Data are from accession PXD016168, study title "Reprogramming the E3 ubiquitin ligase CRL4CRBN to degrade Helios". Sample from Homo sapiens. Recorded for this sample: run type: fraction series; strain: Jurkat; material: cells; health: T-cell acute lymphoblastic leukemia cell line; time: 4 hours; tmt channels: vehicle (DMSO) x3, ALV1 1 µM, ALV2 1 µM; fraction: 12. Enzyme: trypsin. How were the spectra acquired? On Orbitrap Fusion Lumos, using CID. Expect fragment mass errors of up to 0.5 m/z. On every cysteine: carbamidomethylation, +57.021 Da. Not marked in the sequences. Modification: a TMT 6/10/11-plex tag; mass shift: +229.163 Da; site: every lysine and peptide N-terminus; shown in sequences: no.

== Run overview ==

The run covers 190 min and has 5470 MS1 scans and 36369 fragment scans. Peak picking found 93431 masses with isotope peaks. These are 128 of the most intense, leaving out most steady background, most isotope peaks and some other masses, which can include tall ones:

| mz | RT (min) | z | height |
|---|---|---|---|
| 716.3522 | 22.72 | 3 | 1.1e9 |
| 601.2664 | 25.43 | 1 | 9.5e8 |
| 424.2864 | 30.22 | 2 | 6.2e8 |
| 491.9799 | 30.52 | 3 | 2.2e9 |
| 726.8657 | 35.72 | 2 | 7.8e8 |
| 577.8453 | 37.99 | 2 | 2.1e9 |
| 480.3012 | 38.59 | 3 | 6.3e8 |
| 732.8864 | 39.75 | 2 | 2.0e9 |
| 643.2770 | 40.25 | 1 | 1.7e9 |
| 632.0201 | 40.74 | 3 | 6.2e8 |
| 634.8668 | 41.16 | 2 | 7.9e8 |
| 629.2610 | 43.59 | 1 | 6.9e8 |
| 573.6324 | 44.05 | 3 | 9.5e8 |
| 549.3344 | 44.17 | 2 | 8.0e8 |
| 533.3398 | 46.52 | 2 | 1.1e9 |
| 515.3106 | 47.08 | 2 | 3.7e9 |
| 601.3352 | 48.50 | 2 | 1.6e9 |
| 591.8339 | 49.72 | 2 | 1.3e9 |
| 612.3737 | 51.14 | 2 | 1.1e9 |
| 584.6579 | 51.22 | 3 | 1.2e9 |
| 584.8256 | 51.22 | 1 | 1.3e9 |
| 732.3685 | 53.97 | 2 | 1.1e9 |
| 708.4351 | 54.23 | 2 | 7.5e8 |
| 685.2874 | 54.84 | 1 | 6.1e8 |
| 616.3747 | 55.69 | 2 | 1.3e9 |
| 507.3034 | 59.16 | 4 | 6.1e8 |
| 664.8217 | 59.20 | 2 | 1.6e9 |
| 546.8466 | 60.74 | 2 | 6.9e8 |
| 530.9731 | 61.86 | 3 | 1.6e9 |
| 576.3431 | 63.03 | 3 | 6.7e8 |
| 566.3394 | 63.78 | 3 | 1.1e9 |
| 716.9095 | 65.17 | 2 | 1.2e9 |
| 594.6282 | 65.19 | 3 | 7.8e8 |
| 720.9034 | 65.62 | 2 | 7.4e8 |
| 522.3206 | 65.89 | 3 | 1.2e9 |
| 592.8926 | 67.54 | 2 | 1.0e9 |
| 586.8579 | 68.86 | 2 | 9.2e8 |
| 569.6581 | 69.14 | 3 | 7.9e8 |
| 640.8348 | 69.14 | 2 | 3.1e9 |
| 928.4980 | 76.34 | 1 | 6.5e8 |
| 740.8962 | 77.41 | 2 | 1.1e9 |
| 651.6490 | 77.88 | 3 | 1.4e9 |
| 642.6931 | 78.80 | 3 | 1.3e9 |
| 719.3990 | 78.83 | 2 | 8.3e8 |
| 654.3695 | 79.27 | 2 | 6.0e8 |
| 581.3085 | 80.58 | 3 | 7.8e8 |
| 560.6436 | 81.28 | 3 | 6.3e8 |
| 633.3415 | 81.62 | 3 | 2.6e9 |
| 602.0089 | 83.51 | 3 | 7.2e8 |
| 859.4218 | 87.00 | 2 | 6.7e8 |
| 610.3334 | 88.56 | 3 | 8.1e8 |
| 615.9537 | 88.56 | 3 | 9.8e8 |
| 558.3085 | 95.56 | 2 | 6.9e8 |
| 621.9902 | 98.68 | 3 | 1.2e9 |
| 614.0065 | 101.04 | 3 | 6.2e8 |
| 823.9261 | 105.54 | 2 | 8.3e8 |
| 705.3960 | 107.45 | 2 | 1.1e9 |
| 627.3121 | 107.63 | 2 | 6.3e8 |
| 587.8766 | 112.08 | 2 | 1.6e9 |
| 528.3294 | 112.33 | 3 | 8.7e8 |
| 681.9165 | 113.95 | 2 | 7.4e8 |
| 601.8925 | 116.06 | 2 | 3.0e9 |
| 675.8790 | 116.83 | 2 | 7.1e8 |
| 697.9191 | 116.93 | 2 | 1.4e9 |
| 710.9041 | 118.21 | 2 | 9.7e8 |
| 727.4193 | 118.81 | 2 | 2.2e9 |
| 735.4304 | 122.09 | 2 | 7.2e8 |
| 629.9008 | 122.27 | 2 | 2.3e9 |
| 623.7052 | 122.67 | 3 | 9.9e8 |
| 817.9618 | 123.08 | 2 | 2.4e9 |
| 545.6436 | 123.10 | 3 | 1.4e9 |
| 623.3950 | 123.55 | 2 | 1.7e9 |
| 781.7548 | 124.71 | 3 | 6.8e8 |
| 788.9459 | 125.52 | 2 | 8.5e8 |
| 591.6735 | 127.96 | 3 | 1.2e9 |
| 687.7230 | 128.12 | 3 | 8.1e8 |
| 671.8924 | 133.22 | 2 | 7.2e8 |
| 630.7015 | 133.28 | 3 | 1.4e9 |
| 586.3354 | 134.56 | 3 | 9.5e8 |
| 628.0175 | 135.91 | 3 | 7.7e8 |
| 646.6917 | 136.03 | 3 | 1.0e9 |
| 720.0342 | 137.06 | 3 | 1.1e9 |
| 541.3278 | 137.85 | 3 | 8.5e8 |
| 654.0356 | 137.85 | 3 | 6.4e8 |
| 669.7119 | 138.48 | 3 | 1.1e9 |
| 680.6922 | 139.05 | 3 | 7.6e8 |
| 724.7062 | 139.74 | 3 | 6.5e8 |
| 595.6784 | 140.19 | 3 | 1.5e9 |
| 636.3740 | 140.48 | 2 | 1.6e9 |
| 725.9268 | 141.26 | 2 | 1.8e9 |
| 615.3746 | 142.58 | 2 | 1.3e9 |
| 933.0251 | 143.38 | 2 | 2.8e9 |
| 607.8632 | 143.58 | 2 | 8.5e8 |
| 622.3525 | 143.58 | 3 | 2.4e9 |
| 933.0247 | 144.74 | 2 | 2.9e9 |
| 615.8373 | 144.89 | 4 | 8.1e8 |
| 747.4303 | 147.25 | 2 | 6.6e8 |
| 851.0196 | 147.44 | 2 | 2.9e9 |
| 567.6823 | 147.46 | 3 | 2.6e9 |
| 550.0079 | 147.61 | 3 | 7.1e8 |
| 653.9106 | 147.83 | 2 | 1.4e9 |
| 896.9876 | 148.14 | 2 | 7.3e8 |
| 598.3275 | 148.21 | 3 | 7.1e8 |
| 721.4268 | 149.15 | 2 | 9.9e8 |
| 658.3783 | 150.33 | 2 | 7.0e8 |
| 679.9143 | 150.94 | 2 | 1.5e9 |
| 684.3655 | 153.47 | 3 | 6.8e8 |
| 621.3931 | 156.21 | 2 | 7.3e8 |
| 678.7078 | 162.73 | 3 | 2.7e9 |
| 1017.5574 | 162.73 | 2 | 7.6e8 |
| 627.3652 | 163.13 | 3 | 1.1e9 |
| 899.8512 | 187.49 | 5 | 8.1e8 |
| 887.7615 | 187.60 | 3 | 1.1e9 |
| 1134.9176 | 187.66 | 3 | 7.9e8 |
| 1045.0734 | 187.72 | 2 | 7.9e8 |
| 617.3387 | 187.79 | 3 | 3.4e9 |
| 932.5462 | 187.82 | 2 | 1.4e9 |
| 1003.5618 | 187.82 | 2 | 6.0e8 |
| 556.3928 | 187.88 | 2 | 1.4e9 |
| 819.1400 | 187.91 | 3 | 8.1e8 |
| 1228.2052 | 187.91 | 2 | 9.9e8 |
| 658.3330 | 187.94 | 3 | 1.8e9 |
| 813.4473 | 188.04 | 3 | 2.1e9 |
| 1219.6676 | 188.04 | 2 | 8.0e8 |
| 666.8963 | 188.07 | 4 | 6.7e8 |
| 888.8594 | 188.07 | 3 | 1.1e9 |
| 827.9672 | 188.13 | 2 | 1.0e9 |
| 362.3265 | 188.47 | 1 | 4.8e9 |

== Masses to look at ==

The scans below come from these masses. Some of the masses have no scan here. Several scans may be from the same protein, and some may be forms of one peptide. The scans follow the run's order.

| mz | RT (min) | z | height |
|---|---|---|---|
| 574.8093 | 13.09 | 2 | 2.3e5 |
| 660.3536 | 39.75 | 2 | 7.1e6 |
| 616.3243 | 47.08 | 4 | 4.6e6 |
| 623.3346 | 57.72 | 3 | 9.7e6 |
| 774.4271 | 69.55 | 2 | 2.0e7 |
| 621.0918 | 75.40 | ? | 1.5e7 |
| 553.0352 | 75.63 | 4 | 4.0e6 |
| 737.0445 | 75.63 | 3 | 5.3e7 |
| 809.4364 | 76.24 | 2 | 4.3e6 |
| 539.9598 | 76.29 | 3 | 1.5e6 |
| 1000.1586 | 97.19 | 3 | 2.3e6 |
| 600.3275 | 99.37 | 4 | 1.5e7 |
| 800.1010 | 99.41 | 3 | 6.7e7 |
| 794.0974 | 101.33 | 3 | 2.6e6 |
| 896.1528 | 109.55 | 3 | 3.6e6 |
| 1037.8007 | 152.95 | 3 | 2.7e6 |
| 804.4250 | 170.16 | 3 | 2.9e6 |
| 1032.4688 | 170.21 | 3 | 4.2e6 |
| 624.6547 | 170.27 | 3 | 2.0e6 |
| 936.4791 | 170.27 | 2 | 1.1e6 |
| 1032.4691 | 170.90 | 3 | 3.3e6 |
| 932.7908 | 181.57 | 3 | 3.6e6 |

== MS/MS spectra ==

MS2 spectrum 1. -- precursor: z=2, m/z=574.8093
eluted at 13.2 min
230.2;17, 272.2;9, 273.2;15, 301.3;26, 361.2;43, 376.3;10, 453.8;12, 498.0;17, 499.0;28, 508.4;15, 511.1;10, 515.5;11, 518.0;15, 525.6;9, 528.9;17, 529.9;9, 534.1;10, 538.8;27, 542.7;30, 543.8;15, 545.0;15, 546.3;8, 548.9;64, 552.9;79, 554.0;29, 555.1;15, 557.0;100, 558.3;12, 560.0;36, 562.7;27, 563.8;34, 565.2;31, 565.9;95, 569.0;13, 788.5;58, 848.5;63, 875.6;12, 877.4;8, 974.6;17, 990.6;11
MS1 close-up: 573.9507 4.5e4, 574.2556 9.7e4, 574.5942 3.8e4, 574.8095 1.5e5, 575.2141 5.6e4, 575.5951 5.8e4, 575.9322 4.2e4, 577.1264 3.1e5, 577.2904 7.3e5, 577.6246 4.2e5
Proposed peptide: APSTSDSVR (70%) or other (30%)
From: Transcription elongation factor A protein 1 (TCEA1, P23193), if the peptide is right
Marked peaks:
m/z 565.9: parent-H2O^2
m/z 848.5: y8
m/z 788.5: b6
m/z 361.2: y3
m/z 301.3: b1
m/z 974.6: b8
m/z 273.2: a1 or y5-H2O^2
m/z 875.6: b7
m/z 376.3: y7^2
m/z 546.3: y5-NH3

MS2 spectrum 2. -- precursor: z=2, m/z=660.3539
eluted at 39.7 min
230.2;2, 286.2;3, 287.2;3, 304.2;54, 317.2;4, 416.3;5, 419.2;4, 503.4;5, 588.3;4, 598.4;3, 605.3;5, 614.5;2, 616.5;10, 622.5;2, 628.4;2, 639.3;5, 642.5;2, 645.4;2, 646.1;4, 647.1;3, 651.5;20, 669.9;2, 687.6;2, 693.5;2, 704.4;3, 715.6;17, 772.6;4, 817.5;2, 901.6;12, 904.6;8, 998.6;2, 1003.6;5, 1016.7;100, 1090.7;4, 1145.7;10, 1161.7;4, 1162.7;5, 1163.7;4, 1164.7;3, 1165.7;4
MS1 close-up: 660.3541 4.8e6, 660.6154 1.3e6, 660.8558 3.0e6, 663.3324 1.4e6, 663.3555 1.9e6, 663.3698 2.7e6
Proposed peptide: SVSLVGEDER (99%)
From: Probable ATP-dependent RNA helicase DDX27 (DDX27, Q96GQ7)
Marked peaks:
m/z 1016.7: b8
m/z 304.2: y2
m/z 651.5: parent-H2O^2
m/z 715.6: b5
m/z 901.6: b7
m/z 616.5: b4
m/z 1145.7: b9
m/z 904.6: y8
m/z 503.4: b3
m/z 605.3: y5
m/z 1003.6: y9
m/z 416.3: b2
m/z 419.2: y3
m/z 772.6: b6
m/z 317.2: b1
m/z 588.3: y5-NH3
m/z 287.2: y2-NH3
m/z 286.2: y2-H2O
m/z 704.4: y6
m/z 598.4: b4-H2O
m/z 817.5: y7
m/z 998.6: b8-H2O

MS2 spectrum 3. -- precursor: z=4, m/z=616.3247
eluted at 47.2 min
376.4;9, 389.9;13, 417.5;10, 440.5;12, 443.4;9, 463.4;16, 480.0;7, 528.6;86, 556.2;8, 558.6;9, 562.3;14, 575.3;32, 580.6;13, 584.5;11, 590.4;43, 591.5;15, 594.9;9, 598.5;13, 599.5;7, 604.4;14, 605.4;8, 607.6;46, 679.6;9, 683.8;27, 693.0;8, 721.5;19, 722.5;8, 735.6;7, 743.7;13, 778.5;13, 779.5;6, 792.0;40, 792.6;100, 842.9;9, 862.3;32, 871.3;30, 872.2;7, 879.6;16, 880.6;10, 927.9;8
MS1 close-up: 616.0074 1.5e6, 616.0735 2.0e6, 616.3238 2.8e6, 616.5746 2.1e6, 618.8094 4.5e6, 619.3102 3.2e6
Proposed peptide: AAAFMGTPQNQTHQQPHVLR with an M+1 precursor (90%)
From: Treslin (TICRR, Q7Z2Z1)
Marked peaks:
m/z 528.6: y13^3
m/z 590.4: b4
m/z 792.0: y13^2
m/z 871.3: y15^2
m/z 721.5: b5
m/z 879.6: b7
m/z 591.5: b4 isotope
m/z 562.3: y14^3 or a4
m/z 604.4: y5-NH3
m/z 778.5: b6
m/z 743.7: y12^2
m/z 880.6: b7 isotope
m/z 842.9: y14^2
m/z 443.4: b3
m/z 679.6: y11^2
m/z 558.6: y9^2
m/z 722.5: b5 isotope
m/z 779.5: b6 isotope

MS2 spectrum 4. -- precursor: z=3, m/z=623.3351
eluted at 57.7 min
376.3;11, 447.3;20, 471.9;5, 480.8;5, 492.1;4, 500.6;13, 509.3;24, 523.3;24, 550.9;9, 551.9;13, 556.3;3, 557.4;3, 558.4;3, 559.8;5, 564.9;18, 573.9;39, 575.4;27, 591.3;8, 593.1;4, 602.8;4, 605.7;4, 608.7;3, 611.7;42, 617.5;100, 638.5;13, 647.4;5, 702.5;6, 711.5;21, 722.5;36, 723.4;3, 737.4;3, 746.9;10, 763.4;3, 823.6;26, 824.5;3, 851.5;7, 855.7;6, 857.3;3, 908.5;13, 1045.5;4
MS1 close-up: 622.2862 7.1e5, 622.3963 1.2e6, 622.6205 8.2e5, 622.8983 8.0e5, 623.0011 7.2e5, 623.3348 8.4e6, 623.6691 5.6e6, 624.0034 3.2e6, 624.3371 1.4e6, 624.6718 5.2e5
Proposed peptide: LYCANGHTFQAK (99%)
From: Protein kinase C iota type (PRKCI, P41743)
Marked peaks:
m/z 617.5: parent-H2O^3
m/z 573.9: b8^2
m/z 722.5: y4
m/z 575.4: y3
m/z 823.6: y5
m/z 509.3: y7^2 or y11^3
m/z 523.3: b7^2
m/z 711.5: b10^2
m/z 447.3: y2
m/z 564.9: b8-H2O^2
m/z 638.5: a3 or b9-H2O^2
m/z 908.5: b6
m/z 376.3: y1
m/z 746.9: b11^2
m/z 851.5: b5
m/z 702.5: b10-H2O^2
m/z 647.4: b9^2
m/z 471.9: y6-H2O^2
m/z 480.8: y6^2
m/z 1045.5: b7
m/z 723.4: y4 isotope
m/z 737.4: b4
m/z 558.4: y3-NH3
m/z 824.5: y5 isotope
m/z 763.4: y11^2

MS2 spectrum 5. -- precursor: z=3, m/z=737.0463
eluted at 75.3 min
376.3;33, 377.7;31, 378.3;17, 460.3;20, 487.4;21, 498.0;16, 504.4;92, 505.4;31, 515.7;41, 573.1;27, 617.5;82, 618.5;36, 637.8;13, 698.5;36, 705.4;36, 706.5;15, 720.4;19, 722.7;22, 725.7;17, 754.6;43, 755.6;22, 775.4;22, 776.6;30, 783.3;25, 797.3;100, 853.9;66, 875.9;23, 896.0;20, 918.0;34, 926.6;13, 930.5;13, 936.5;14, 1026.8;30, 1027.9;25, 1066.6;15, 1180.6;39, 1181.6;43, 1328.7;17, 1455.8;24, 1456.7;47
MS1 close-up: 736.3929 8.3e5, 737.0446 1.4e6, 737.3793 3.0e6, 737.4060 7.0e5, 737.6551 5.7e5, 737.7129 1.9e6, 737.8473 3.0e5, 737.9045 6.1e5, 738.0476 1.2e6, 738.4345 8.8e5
Proposed peptide: ETPYSEEDFQHLQK (99%)
From: Protein MIS12 homolog (MIS12, Q9H081)
Marked peaks:
m/z 797.3: b11^2
m/z 504.4: y2
m/z 617.5: y3
m/z 754.6: y4
m/z 1180.6: b8
m/z 618.5: y3 isotope
m/z 376.3: y1
m/z 505.4: y2 isotope
m/z 573.1: y7^2
m/z 1455.8: b10
m/z 875.9: y12^2
m/z 755.6: y4 isotope
m/z 487.4: y2-NH3
m/z 460.3: b2
m/z 720.4: b4
m/z 936.5: b6
m/z 637.8: y8^2

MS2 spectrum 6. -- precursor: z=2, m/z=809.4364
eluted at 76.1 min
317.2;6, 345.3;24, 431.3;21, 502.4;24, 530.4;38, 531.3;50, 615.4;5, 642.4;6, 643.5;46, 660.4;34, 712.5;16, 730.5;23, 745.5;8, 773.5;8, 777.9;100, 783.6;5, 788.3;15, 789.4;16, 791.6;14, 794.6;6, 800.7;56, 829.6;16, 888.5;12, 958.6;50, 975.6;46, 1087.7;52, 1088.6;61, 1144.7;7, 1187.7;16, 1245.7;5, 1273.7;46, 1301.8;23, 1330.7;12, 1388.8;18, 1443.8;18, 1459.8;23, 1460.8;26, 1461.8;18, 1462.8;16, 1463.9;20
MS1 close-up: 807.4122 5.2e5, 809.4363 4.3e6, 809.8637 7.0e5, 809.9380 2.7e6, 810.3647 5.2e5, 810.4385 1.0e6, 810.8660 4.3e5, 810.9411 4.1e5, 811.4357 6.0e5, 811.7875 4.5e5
Proposed peptide: SNVLSVEEGEGLR (99%)
From: Treslin (TICRR, Q7Z2Z1)
Marked peaks:
m/z 1088.6: y10
m/z 800.7: parent-H2O^2
m/z 1087.7: b8
m/z 531.3: y5
m/z 958.6: b7
m/z 1273.7: b10
m/z 643.5: b4
m/z 975.6: y9
m/z 530.4: b3
m/z 660.4: y6
m/z 502.4: a3
m/z 345.3: y3
m/z 730.5: b5
m/z 1301.8: y12
m/z 431.3: b2
m/z 1443.8: b12
m/z 829.6: b6
m/z 789.4: y7
m/z 1187.7: y11
m/z 712.5: b5-H2O
m/z 1330.7: b11
m/z 888.5: y8
m/z 1144.7: b9
m/z 317.2: b1
m/z 642.4: y6-H2O
m/z 615.4: a4
m/z 1245.7: a10

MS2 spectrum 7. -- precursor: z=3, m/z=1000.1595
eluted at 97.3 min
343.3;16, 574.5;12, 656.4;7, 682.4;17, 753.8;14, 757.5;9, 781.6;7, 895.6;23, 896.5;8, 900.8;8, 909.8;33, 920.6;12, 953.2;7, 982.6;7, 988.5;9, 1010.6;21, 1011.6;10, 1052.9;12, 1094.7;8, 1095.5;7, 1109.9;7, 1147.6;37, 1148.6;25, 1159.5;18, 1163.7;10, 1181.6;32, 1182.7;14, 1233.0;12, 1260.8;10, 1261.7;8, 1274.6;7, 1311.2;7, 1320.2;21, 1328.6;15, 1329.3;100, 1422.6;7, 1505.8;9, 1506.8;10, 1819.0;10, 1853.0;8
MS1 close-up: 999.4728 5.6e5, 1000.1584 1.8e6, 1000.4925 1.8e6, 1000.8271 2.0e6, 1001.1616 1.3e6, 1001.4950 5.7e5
Proposed peptide: IPSETYSSSPSGAGSTLHDNVFTSTAR (99%)
From: T-cell surface protein tactile (CD96, P40200)
Marked peaks:
m/z 1147.6: y10
m/z 909.8: y18^2
m/z 1181.6: b9
m/z 1148.6: y10 isotope
m/z 895.6: y8
m/z 1010.6: y9
m/z 1159.5: b21^2
m/z 682.4: y6
m/z 343.3: b1
m/z 1328.6: y26^2
m/z 1182.7: b9 isotope
m/z 753.8: y14^2
m/z 920.6: b6
m/z 1233.0: b22^2
m/z 1052.9: b19^2
m/z 574.5: y10^2 or y17^3
m/z 1011.6: y9 isotope
m/z 1260.8: y11
m/z 1506.8: y14 isotope
m/z 757.5: b5
m/z 1505.8: y14
m/z 1261.7: y11 isotope
m/z 896.5: y8 isotope
m/z 1094.7: b8
m/z 656.4: b4
m/z 781.6: y7
m/z 1109.9: b20^2
m/z 953.2: y19^2
m/z 1095.5: b8 isotope
m/z 1422.6: b12

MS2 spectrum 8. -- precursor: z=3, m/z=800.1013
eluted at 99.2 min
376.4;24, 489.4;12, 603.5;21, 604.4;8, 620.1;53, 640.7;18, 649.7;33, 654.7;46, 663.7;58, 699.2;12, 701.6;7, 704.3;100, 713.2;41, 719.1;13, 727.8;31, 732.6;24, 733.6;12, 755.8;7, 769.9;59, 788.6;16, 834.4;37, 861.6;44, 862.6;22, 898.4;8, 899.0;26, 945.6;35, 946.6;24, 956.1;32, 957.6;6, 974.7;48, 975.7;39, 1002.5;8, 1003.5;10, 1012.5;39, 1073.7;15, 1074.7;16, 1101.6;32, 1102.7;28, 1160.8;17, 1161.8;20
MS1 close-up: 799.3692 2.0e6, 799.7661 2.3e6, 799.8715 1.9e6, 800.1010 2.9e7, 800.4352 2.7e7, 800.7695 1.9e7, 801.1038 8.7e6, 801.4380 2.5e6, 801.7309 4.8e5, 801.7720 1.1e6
Proposed peptide: QLTEEDGVHSVIEENIK (99%)
From: Acetyl-CoA carboxylase 1 (ACACA, Q13085)
Marked peaks:
m/z 769.9: b12^2
m/z 663.7: b10^2
m/z 620.1: b9^2
m/z 974.7: y6
m/z 861.6: y5
m/z 713.2: b11^2
m/z 1012.5: b16^2
m/z 834.4: b13^2
m/z 945.6: b6
m/z 649.7: y9^2
m/z 1101.6: b8
m/z 727.8: y11^2
m/z 1102.7: b8 isotope
m/z 946.6: b6 isotope
m/z 376.4: y1
m/z 732.6: y4
m/z 862.6: y5 isotope
m/z 603.5: y3
m/z 1160.8: y8
m/z 1073.7: y7
m/z 699.2: y10^2
m/z 489.4: y2
m/z 733.6: y4 isotope
m/z 1002.5: b7
m/z 604.4: y3 isotope
m/z 898.4: b14^2
m/z 701.6: b4
m/z 957.6: y6-NH3

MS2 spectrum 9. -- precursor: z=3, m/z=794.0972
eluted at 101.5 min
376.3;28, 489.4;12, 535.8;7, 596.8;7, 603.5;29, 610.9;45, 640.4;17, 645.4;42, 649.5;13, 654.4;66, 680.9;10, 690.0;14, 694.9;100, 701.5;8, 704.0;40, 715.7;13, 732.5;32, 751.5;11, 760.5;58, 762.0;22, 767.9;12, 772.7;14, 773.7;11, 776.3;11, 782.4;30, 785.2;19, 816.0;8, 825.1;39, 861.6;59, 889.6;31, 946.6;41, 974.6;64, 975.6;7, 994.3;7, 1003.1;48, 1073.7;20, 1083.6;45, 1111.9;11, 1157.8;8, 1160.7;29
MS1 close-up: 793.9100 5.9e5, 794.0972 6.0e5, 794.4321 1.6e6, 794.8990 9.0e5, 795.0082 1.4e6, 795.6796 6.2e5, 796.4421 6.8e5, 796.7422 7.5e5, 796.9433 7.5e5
Proposed peptide: QLTEED[Dehydrated]GVHSVIEENIK (30%) or QLTEE[Dehydrated]DGVHSVIEENIK (25%) or QLT[Dehydrated]EEDGVHSVIEENIK (20%) or QLTE[Dehydrated]EDGVHSVIEENIK (10%)
From: Acetyl-CoA carboxylase 1 (ACACA, Q13085)
Marked peaks under the best match:
m/z 694.9: b11-H2O^2
m/z 654.4: b10^2
m/z 974.6: y6
m/z 861.6: y5
m/z 760.5: b12^2
m/z 1003.1: b16^2
m/z 1083.6: b8
m/z 610.9: b9^2
m/z 645.4: b10-H2O^2
m/z 946.6: b15^2
m/z 704.0: b11^2
m/z 825.1: b13^2
m/z 732.5: y4
m/z 889.6: b14^2
m/z 1160.7: y8
m/z 603.5: y3
m/z 376.3: y1
m/z 1073.7: y7
m/z 640.4: y9-H2O^2
m/z 690.0: y10-H2O^2
m/z 649.5: y9^2
m/z 489.4: y2
m/z 751.5: b12-H2O^2
m/z 776.3: y12^2
m/z 816.0: b13-H2O^2
m/z 701.5: b4
m/z 994.3: b16-H2O^2
m/z 975.6: y6 isotope

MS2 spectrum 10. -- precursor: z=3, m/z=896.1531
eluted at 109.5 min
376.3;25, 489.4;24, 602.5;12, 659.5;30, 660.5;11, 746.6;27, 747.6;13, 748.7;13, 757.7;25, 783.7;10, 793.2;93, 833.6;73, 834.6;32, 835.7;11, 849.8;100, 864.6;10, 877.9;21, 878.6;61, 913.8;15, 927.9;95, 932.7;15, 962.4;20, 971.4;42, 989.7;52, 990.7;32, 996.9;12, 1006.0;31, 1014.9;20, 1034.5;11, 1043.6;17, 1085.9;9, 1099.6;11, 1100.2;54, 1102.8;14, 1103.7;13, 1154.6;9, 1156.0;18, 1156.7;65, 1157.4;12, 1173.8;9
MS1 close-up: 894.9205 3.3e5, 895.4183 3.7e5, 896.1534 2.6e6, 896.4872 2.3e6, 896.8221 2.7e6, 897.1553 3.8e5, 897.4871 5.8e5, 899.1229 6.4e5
Proposed peptide: AHDSAGEGSLGSSQALGVSSGLLK (90%)
From: Centrosomal protein of 68 kDa (CEP68, Q76N32)
Marked peaks:
m/z 849.8: b16^2
m/z 927.9: b18^2
m/z 793.2: b15^2
m/z 833.6: y6
m/z 989.7: y8
m/z 971.4: b19^2
m/z 834.6: y6 isotope
m/z 990.7: y8 isotope
m/z 659.5: y4
m/z 746.6: y5
m/z 376.3: y1
m/z 757.7: b14^2
m/z 489.4: y2
m/z 877.9: b17^2
m/z 932.7: y7
m/z 1102.8: y9
m/z 747.6: y5 isotope
m/z 602.5: y3
m/z 1099.6: b22^2
m/z 660.5: y4 isotope
m/z 1173.8: y10
m/z 1154.6: b10

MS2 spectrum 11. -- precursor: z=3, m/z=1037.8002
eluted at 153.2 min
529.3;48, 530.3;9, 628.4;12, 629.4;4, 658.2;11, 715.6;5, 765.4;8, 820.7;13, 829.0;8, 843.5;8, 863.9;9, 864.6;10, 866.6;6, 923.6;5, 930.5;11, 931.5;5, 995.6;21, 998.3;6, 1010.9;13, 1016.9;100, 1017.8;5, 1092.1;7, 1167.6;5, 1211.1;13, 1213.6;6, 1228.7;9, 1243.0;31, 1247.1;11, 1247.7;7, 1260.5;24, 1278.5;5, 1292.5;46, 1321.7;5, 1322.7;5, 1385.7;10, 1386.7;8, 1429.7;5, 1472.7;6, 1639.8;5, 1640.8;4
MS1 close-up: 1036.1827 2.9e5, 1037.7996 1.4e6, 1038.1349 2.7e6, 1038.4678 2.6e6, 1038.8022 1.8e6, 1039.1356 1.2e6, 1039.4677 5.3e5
Proposed peptide: M[Oxidation]M[Oxidation]YGVSPWGDSPIDFEDSAHVPCPR (99%)
From: Acetyl-CoA carboxylase 1 (ACACA, Q13085)
Marked peaks:
m/z 529.3: y4
m/z 1292.5: b21^2
m/z 1243.0: b20^2
m/z 820.7: y14^2
m/z 628.4: y5
m/z 658.2: y11^2
m/z 930.5: b6
m/z 1385.7: b10
m/z 530.3: y4 isotope
m/z 863.9: y15^2
m/z 1386.7: b10 isotope
m/z 765.4: y6
m/z 843.5: b5
m/z 1472.7: b11
m/z 1213.6: b8
m/z 1429.7: y12
m/z 931.5: b6 isotope
m/z 923.6: y8
m/z 715.6: y12^2
m/z 1167.6: y10
m/z 1639.8: y14
m/z 1640.8: y14 isotope
m/z 629.4: y5 isotope

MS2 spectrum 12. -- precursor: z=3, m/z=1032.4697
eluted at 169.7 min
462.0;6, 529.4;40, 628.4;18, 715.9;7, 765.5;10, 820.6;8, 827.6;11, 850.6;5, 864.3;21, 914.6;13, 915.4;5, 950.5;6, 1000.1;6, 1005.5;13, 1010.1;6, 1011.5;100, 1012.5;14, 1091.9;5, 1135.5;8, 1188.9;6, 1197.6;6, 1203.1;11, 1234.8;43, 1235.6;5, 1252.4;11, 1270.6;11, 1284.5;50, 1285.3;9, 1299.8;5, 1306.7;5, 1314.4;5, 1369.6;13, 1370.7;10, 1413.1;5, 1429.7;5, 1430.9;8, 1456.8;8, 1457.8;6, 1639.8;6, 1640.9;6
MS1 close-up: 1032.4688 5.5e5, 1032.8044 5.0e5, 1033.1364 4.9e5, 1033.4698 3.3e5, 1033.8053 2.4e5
Compared with scan 11, the neutral mass is about 15.99 Da lighter. Recurring here: that scan's y4, y5, y6, y12, y14, y14^2 and y15^2. Moved by the same mass: that scan's b5 to 827.6, b6 to 914.6, b8 to 1197.6, b10 to 1369.6, b11 to 1456.8.
Proposed peptide: MM[Oxidation]YGVSPWGDSPIDFEDSAHVPCPR (60%) or M[Oxidation]MYGVSPWGDSPIDFEDSAHVPCPR (40%)
From: Acetyl-CoA carboxylase 1 (ACACA, Q13085)
Marked peaks under the best match:
m/z 1011.5: b7
m/z 1284.5: b21^2
m/z 1234.8: b20^2
m/z 529.4: y4
m/z 864.3: y15^2
m/z 628.4: y5
m/z 1012.5: b7 isotope
m/z 1369.6: b10
m/z 914.6: b6
m/z 827.6: b5
m/z 765.5: y6
m/z 1370.7: b10 isotope
m/z 820.6: y14^2
m/z 1456.8: b11
m/z 1640.9: y14 isotope
m/z 1197.6: b8
m/z 1639.8: y14
m/z 1457.8: b11 isotope
m/z 1429.7: y12
m/z 915.4: b6 isotope
m/z 1091.9: y19^2

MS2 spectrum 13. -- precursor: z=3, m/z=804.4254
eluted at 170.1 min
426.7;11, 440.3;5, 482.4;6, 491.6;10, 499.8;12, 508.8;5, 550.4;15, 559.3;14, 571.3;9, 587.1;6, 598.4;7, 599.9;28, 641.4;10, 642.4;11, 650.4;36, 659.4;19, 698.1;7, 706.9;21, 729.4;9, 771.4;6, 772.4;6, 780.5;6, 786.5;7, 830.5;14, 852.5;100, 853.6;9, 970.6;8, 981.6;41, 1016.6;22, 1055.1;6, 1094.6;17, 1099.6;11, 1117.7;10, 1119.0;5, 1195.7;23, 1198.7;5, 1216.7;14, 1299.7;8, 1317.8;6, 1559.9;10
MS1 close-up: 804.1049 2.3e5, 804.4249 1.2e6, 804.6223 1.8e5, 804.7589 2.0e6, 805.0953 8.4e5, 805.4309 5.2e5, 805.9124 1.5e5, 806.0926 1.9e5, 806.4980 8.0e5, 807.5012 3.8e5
Proposed peptide: EIQETWTVTLEPLAMHQR (99%)
From: Treslin (TICRR, Q7Z2Z1)
Marked peaks:
m/z 852.5: y7
m/z 981.6: y8
m/z 650.4: b9-H2O^2
m/z 1195.7: y10
m/z 1016.6: b6
m/z 706.9: b10-H2O^2
m/z 659.4: b9^2
m/z 1094.6: y9
m/z 1216.7: b8
m/z 830.5: b5
m/z 559.3: b7^2
m/z 642.4: y5
m/z 1099.6: b7-H2O
m/z 491.6: y8^2
m/z 1117.7: b7
m/z 1559.9: b11
m/z 571.3: y4
m/z 729.4: b4
m/z 853.6: y7 isotope
m/z 970.6: y16^2
m/z 1299.7: b9-H2O
m/z 598.4: y10^2
m/z 780.5: b11^2
m/z 1055.1: b16^2
m/z 1317.8: b9
m/z 771.4: b11-H2O^2
m/z 1119.0: b17^2
m/z 1198.7: b8-H2O
m/z 440.3: y3
m/z 508.8: b6^2

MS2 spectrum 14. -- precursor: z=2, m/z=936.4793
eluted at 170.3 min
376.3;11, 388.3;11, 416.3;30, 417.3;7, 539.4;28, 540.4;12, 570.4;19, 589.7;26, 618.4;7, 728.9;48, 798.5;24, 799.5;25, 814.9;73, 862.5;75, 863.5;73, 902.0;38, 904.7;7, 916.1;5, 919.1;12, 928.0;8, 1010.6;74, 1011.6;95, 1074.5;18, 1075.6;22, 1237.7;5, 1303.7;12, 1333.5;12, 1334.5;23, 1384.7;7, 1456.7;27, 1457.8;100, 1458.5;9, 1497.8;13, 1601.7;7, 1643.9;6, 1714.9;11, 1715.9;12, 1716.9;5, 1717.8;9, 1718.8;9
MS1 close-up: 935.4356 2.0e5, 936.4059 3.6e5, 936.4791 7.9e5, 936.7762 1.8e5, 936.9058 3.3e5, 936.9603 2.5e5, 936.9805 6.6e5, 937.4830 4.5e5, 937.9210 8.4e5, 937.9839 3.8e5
Proposed peptide: WPFSDPDVEGQLPR (90%)
From: Centrosomal protein of 68 kDa (CEP68, Q76N32)
Marked peaks:
m/z 862.5: b5
m/z 1010.6: y9
m/z 728.9: y13^2
m/z 416.3: b1
m/z 1456.7: y13
m/z 798.5: y7
m/z 570.4: y5
m/z 1074.5: b7
m/z 388.3: a1
m/z 417.3: b1 isotope

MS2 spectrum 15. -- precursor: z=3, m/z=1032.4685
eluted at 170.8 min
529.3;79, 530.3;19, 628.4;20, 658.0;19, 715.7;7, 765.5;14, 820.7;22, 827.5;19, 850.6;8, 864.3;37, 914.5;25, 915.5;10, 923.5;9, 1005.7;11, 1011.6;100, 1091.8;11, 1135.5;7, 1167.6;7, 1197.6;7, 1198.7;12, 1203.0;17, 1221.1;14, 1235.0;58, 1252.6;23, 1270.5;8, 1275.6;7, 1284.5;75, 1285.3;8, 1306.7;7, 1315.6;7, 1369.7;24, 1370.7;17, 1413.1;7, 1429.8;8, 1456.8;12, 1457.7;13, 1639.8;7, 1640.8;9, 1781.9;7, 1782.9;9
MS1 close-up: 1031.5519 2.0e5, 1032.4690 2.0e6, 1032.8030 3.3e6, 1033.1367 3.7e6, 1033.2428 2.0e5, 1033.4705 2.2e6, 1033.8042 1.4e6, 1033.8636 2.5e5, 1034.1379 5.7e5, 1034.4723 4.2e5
Relative to scan 11, this peptide measures about 16.00 Da lighter. Shared peaks include scan 11's y8, y10, y11^2, y12, y12^2, y14, y14^2 and y15^2. Moved by the same mass: that scan's b5 to 827.5, b6 to 914.5, b8 to 1197.6, b10 to 1369.7, b11 to 1456.8.
Proposed peptide: MM[Oxidation]YGVSPWGDSPIDFEDSAHVPCPR (70%) or M[Oxidation]MYGVSPWGDSPIDFEDSAHVPCPR (30%)
From: Acetyl-CoA carboxylase 1 (ACACA, Q13085)
Marked peaks under the best match:
m/z 1011.6: b7
m/z 529.3: y4
m/z 1284.5: b21^2
m/z 1235.0: b20^2
m/z 864.3: y15^2
m/z 914.5: b6
m/z 1369.7: b10
m/z 820.7: y14^2
m/z 628.4: y5
m/z 827.5: b5
m/z 530.3: y4 isotope
m/z 658.0: y11^2
m/z 1370.7: b10 isotope
m/z 765.5: y6
m/z 1457.7: b11 isotope
m/z 1456.8: b11
m/z 1091.8: y19^2
m/z 915.5: b6 isotope
m/z 1640.8: y14 isotope
m/z 923.5: y8
m/z 1782.9: b14 isotope
m/z 1429.8: y12
m/z 1197.6: b8
m/z 1781.9: b14
m/z 715.7: y12^2
m/z 1413.1: b23^2
m/z 1639.8: y14
m/z 1135.5: y20^2
m/z 1167.6: y10

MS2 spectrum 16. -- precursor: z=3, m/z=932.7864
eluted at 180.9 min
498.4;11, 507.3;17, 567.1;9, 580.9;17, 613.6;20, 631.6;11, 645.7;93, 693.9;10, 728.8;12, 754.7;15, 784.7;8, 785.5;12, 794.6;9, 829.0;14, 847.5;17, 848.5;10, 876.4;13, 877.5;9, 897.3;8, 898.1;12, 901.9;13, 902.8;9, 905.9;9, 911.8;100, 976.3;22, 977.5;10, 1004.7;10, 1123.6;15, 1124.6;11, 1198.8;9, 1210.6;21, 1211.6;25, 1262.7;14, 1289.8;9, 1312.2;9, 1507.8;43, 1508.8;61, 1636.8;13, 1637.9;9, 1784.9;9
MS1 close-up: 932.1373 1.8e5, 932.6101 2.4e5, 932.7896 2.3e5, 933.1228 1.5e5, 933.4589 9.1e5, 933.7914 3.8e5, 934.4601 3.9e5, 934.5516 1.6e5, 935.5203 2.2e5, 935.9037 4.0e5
Proposed peptide: GDIM[Oxidation]ITHFEPSISFEGLCNEVR (90%)
From: Protein kinase C iota type (PRKCI, P41743)
Marked peaks:
m/z 645.7: b9^2
m/z 1507.8: y13
m/z 1210.6: y10
m/z 847.5: y7
m/z 507.3: b7^2
m/z 580.9: b8^2
m/z 1123.6: y9
m/z 754.7: y13^2
m/z 876.4: b6
m/z 1636.8: y14
m/z 1124.6: y9 isotope
m/z 848.5: y7 isotope
m/z 693.9: b10^2
m/z 1637.9: y14 isotope
m/z 1289.8: b9

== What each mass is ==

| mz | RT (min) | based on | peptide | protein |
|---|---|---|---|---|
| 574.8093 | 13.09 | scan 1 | APSTSDSVR (uncertain) | TCEA1, if the peptide is right |
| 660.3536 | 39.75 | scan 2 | SVSLVGEDER | DDX27 |
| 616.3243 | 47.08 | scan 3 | AAAFMGTPQNQTHQQPHVLR with an M+1 precursor | TICRR |
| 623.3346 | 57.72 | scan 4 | LYCANGHTFQAK | PRKCI |
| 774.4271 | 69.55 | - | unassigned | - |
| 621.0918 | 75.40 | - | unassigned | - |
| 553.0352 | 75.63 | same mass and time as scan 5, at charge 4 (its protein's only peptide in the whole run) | ETPYSEEDFQHLQK | MIS12 (rests on one peptide) |
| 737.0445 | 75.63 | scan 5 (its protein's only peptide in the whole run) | ETPYSEEDFQHLQK | MIS12 (rests on one peptide) |
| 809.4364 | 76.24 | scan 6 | SNVLSVEEGEGLR | TICRR |
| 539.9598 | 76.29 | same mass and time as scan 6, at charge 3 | SNVLSVEEGEGLR | TICRR |
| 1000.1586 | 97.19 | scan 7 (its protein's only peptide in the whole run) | IPSETYSSSPSGAGSTLHDNVFTSTAR | CD96 (rests on one peptide) |
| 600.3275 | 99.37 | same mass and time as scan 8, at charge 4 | QLTEEDGVHSVIEENIK | ACACA |
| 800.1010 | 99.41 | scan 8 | QLTEEDGVHSVIEENIK | ACACA |
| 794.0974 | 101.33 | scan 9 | QLTEED[Dehydrated]GVHSVIEENIK (site uncertain) | ACACA |
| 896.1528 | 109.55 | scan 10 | AHDSAGEGSLGSSQALGVSSGLLK | CEP68 |
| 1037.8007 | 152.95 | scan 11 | M[Oxidation]M[Oxidation]YGVSPWGDSPIDFEDSAHVPCPR | ACACA |
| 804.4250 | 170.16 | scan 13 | EIQETWTVTLEPLAMHQR | TICRR |
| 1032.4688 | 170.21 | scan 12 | MM[Oxidation]YGVSPWGDSPIDFEDSAHVPCPR (site uncertain) | ACACA |
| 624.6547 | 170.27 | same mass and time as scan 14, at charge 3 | WPFSDPDVEGQLPR | CEP68 |
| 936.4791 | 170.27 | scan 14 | WPFSDPDVEGQLPR | CEP68 |
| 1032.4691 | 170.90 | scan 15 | MM[Oxidation]YGVSPWGDSPIDFEDSAHVPCPR (site uncertain) | ACACA |
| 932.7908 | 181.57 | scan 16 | GDIM[Oxidation]ITHFEPSISFEGLCNEVR | PRKCI |

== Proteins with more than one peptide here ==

- Scans 3, 6 and 13: 3 peptides of Treslin (TICRR, Q7Z2Z1). These scans cover residues 315-332, 1254-1273 and 1480-1492 of its 1910 residues.
- Scans 4 and 16: 2 peptides of Protein kinase C iota type (PRKCI, P41743). These scans cover residues 34-55 and 135-146 of its 596 residues.
- Scans 8, 9, 11, 12 and 15: 2 peptides of Acetyl-CoA carboxylase 1 (ACACA, Q13085). These scans cover residues 478-502 and 2277-2293 of its 2346 residues.
- Scans 10 and 14: 2 peptides of Centrosomal protein of 68 kDa (CEP68, Q76N32). These scans cover residues 565-588 and 600-613 of its 757 residues.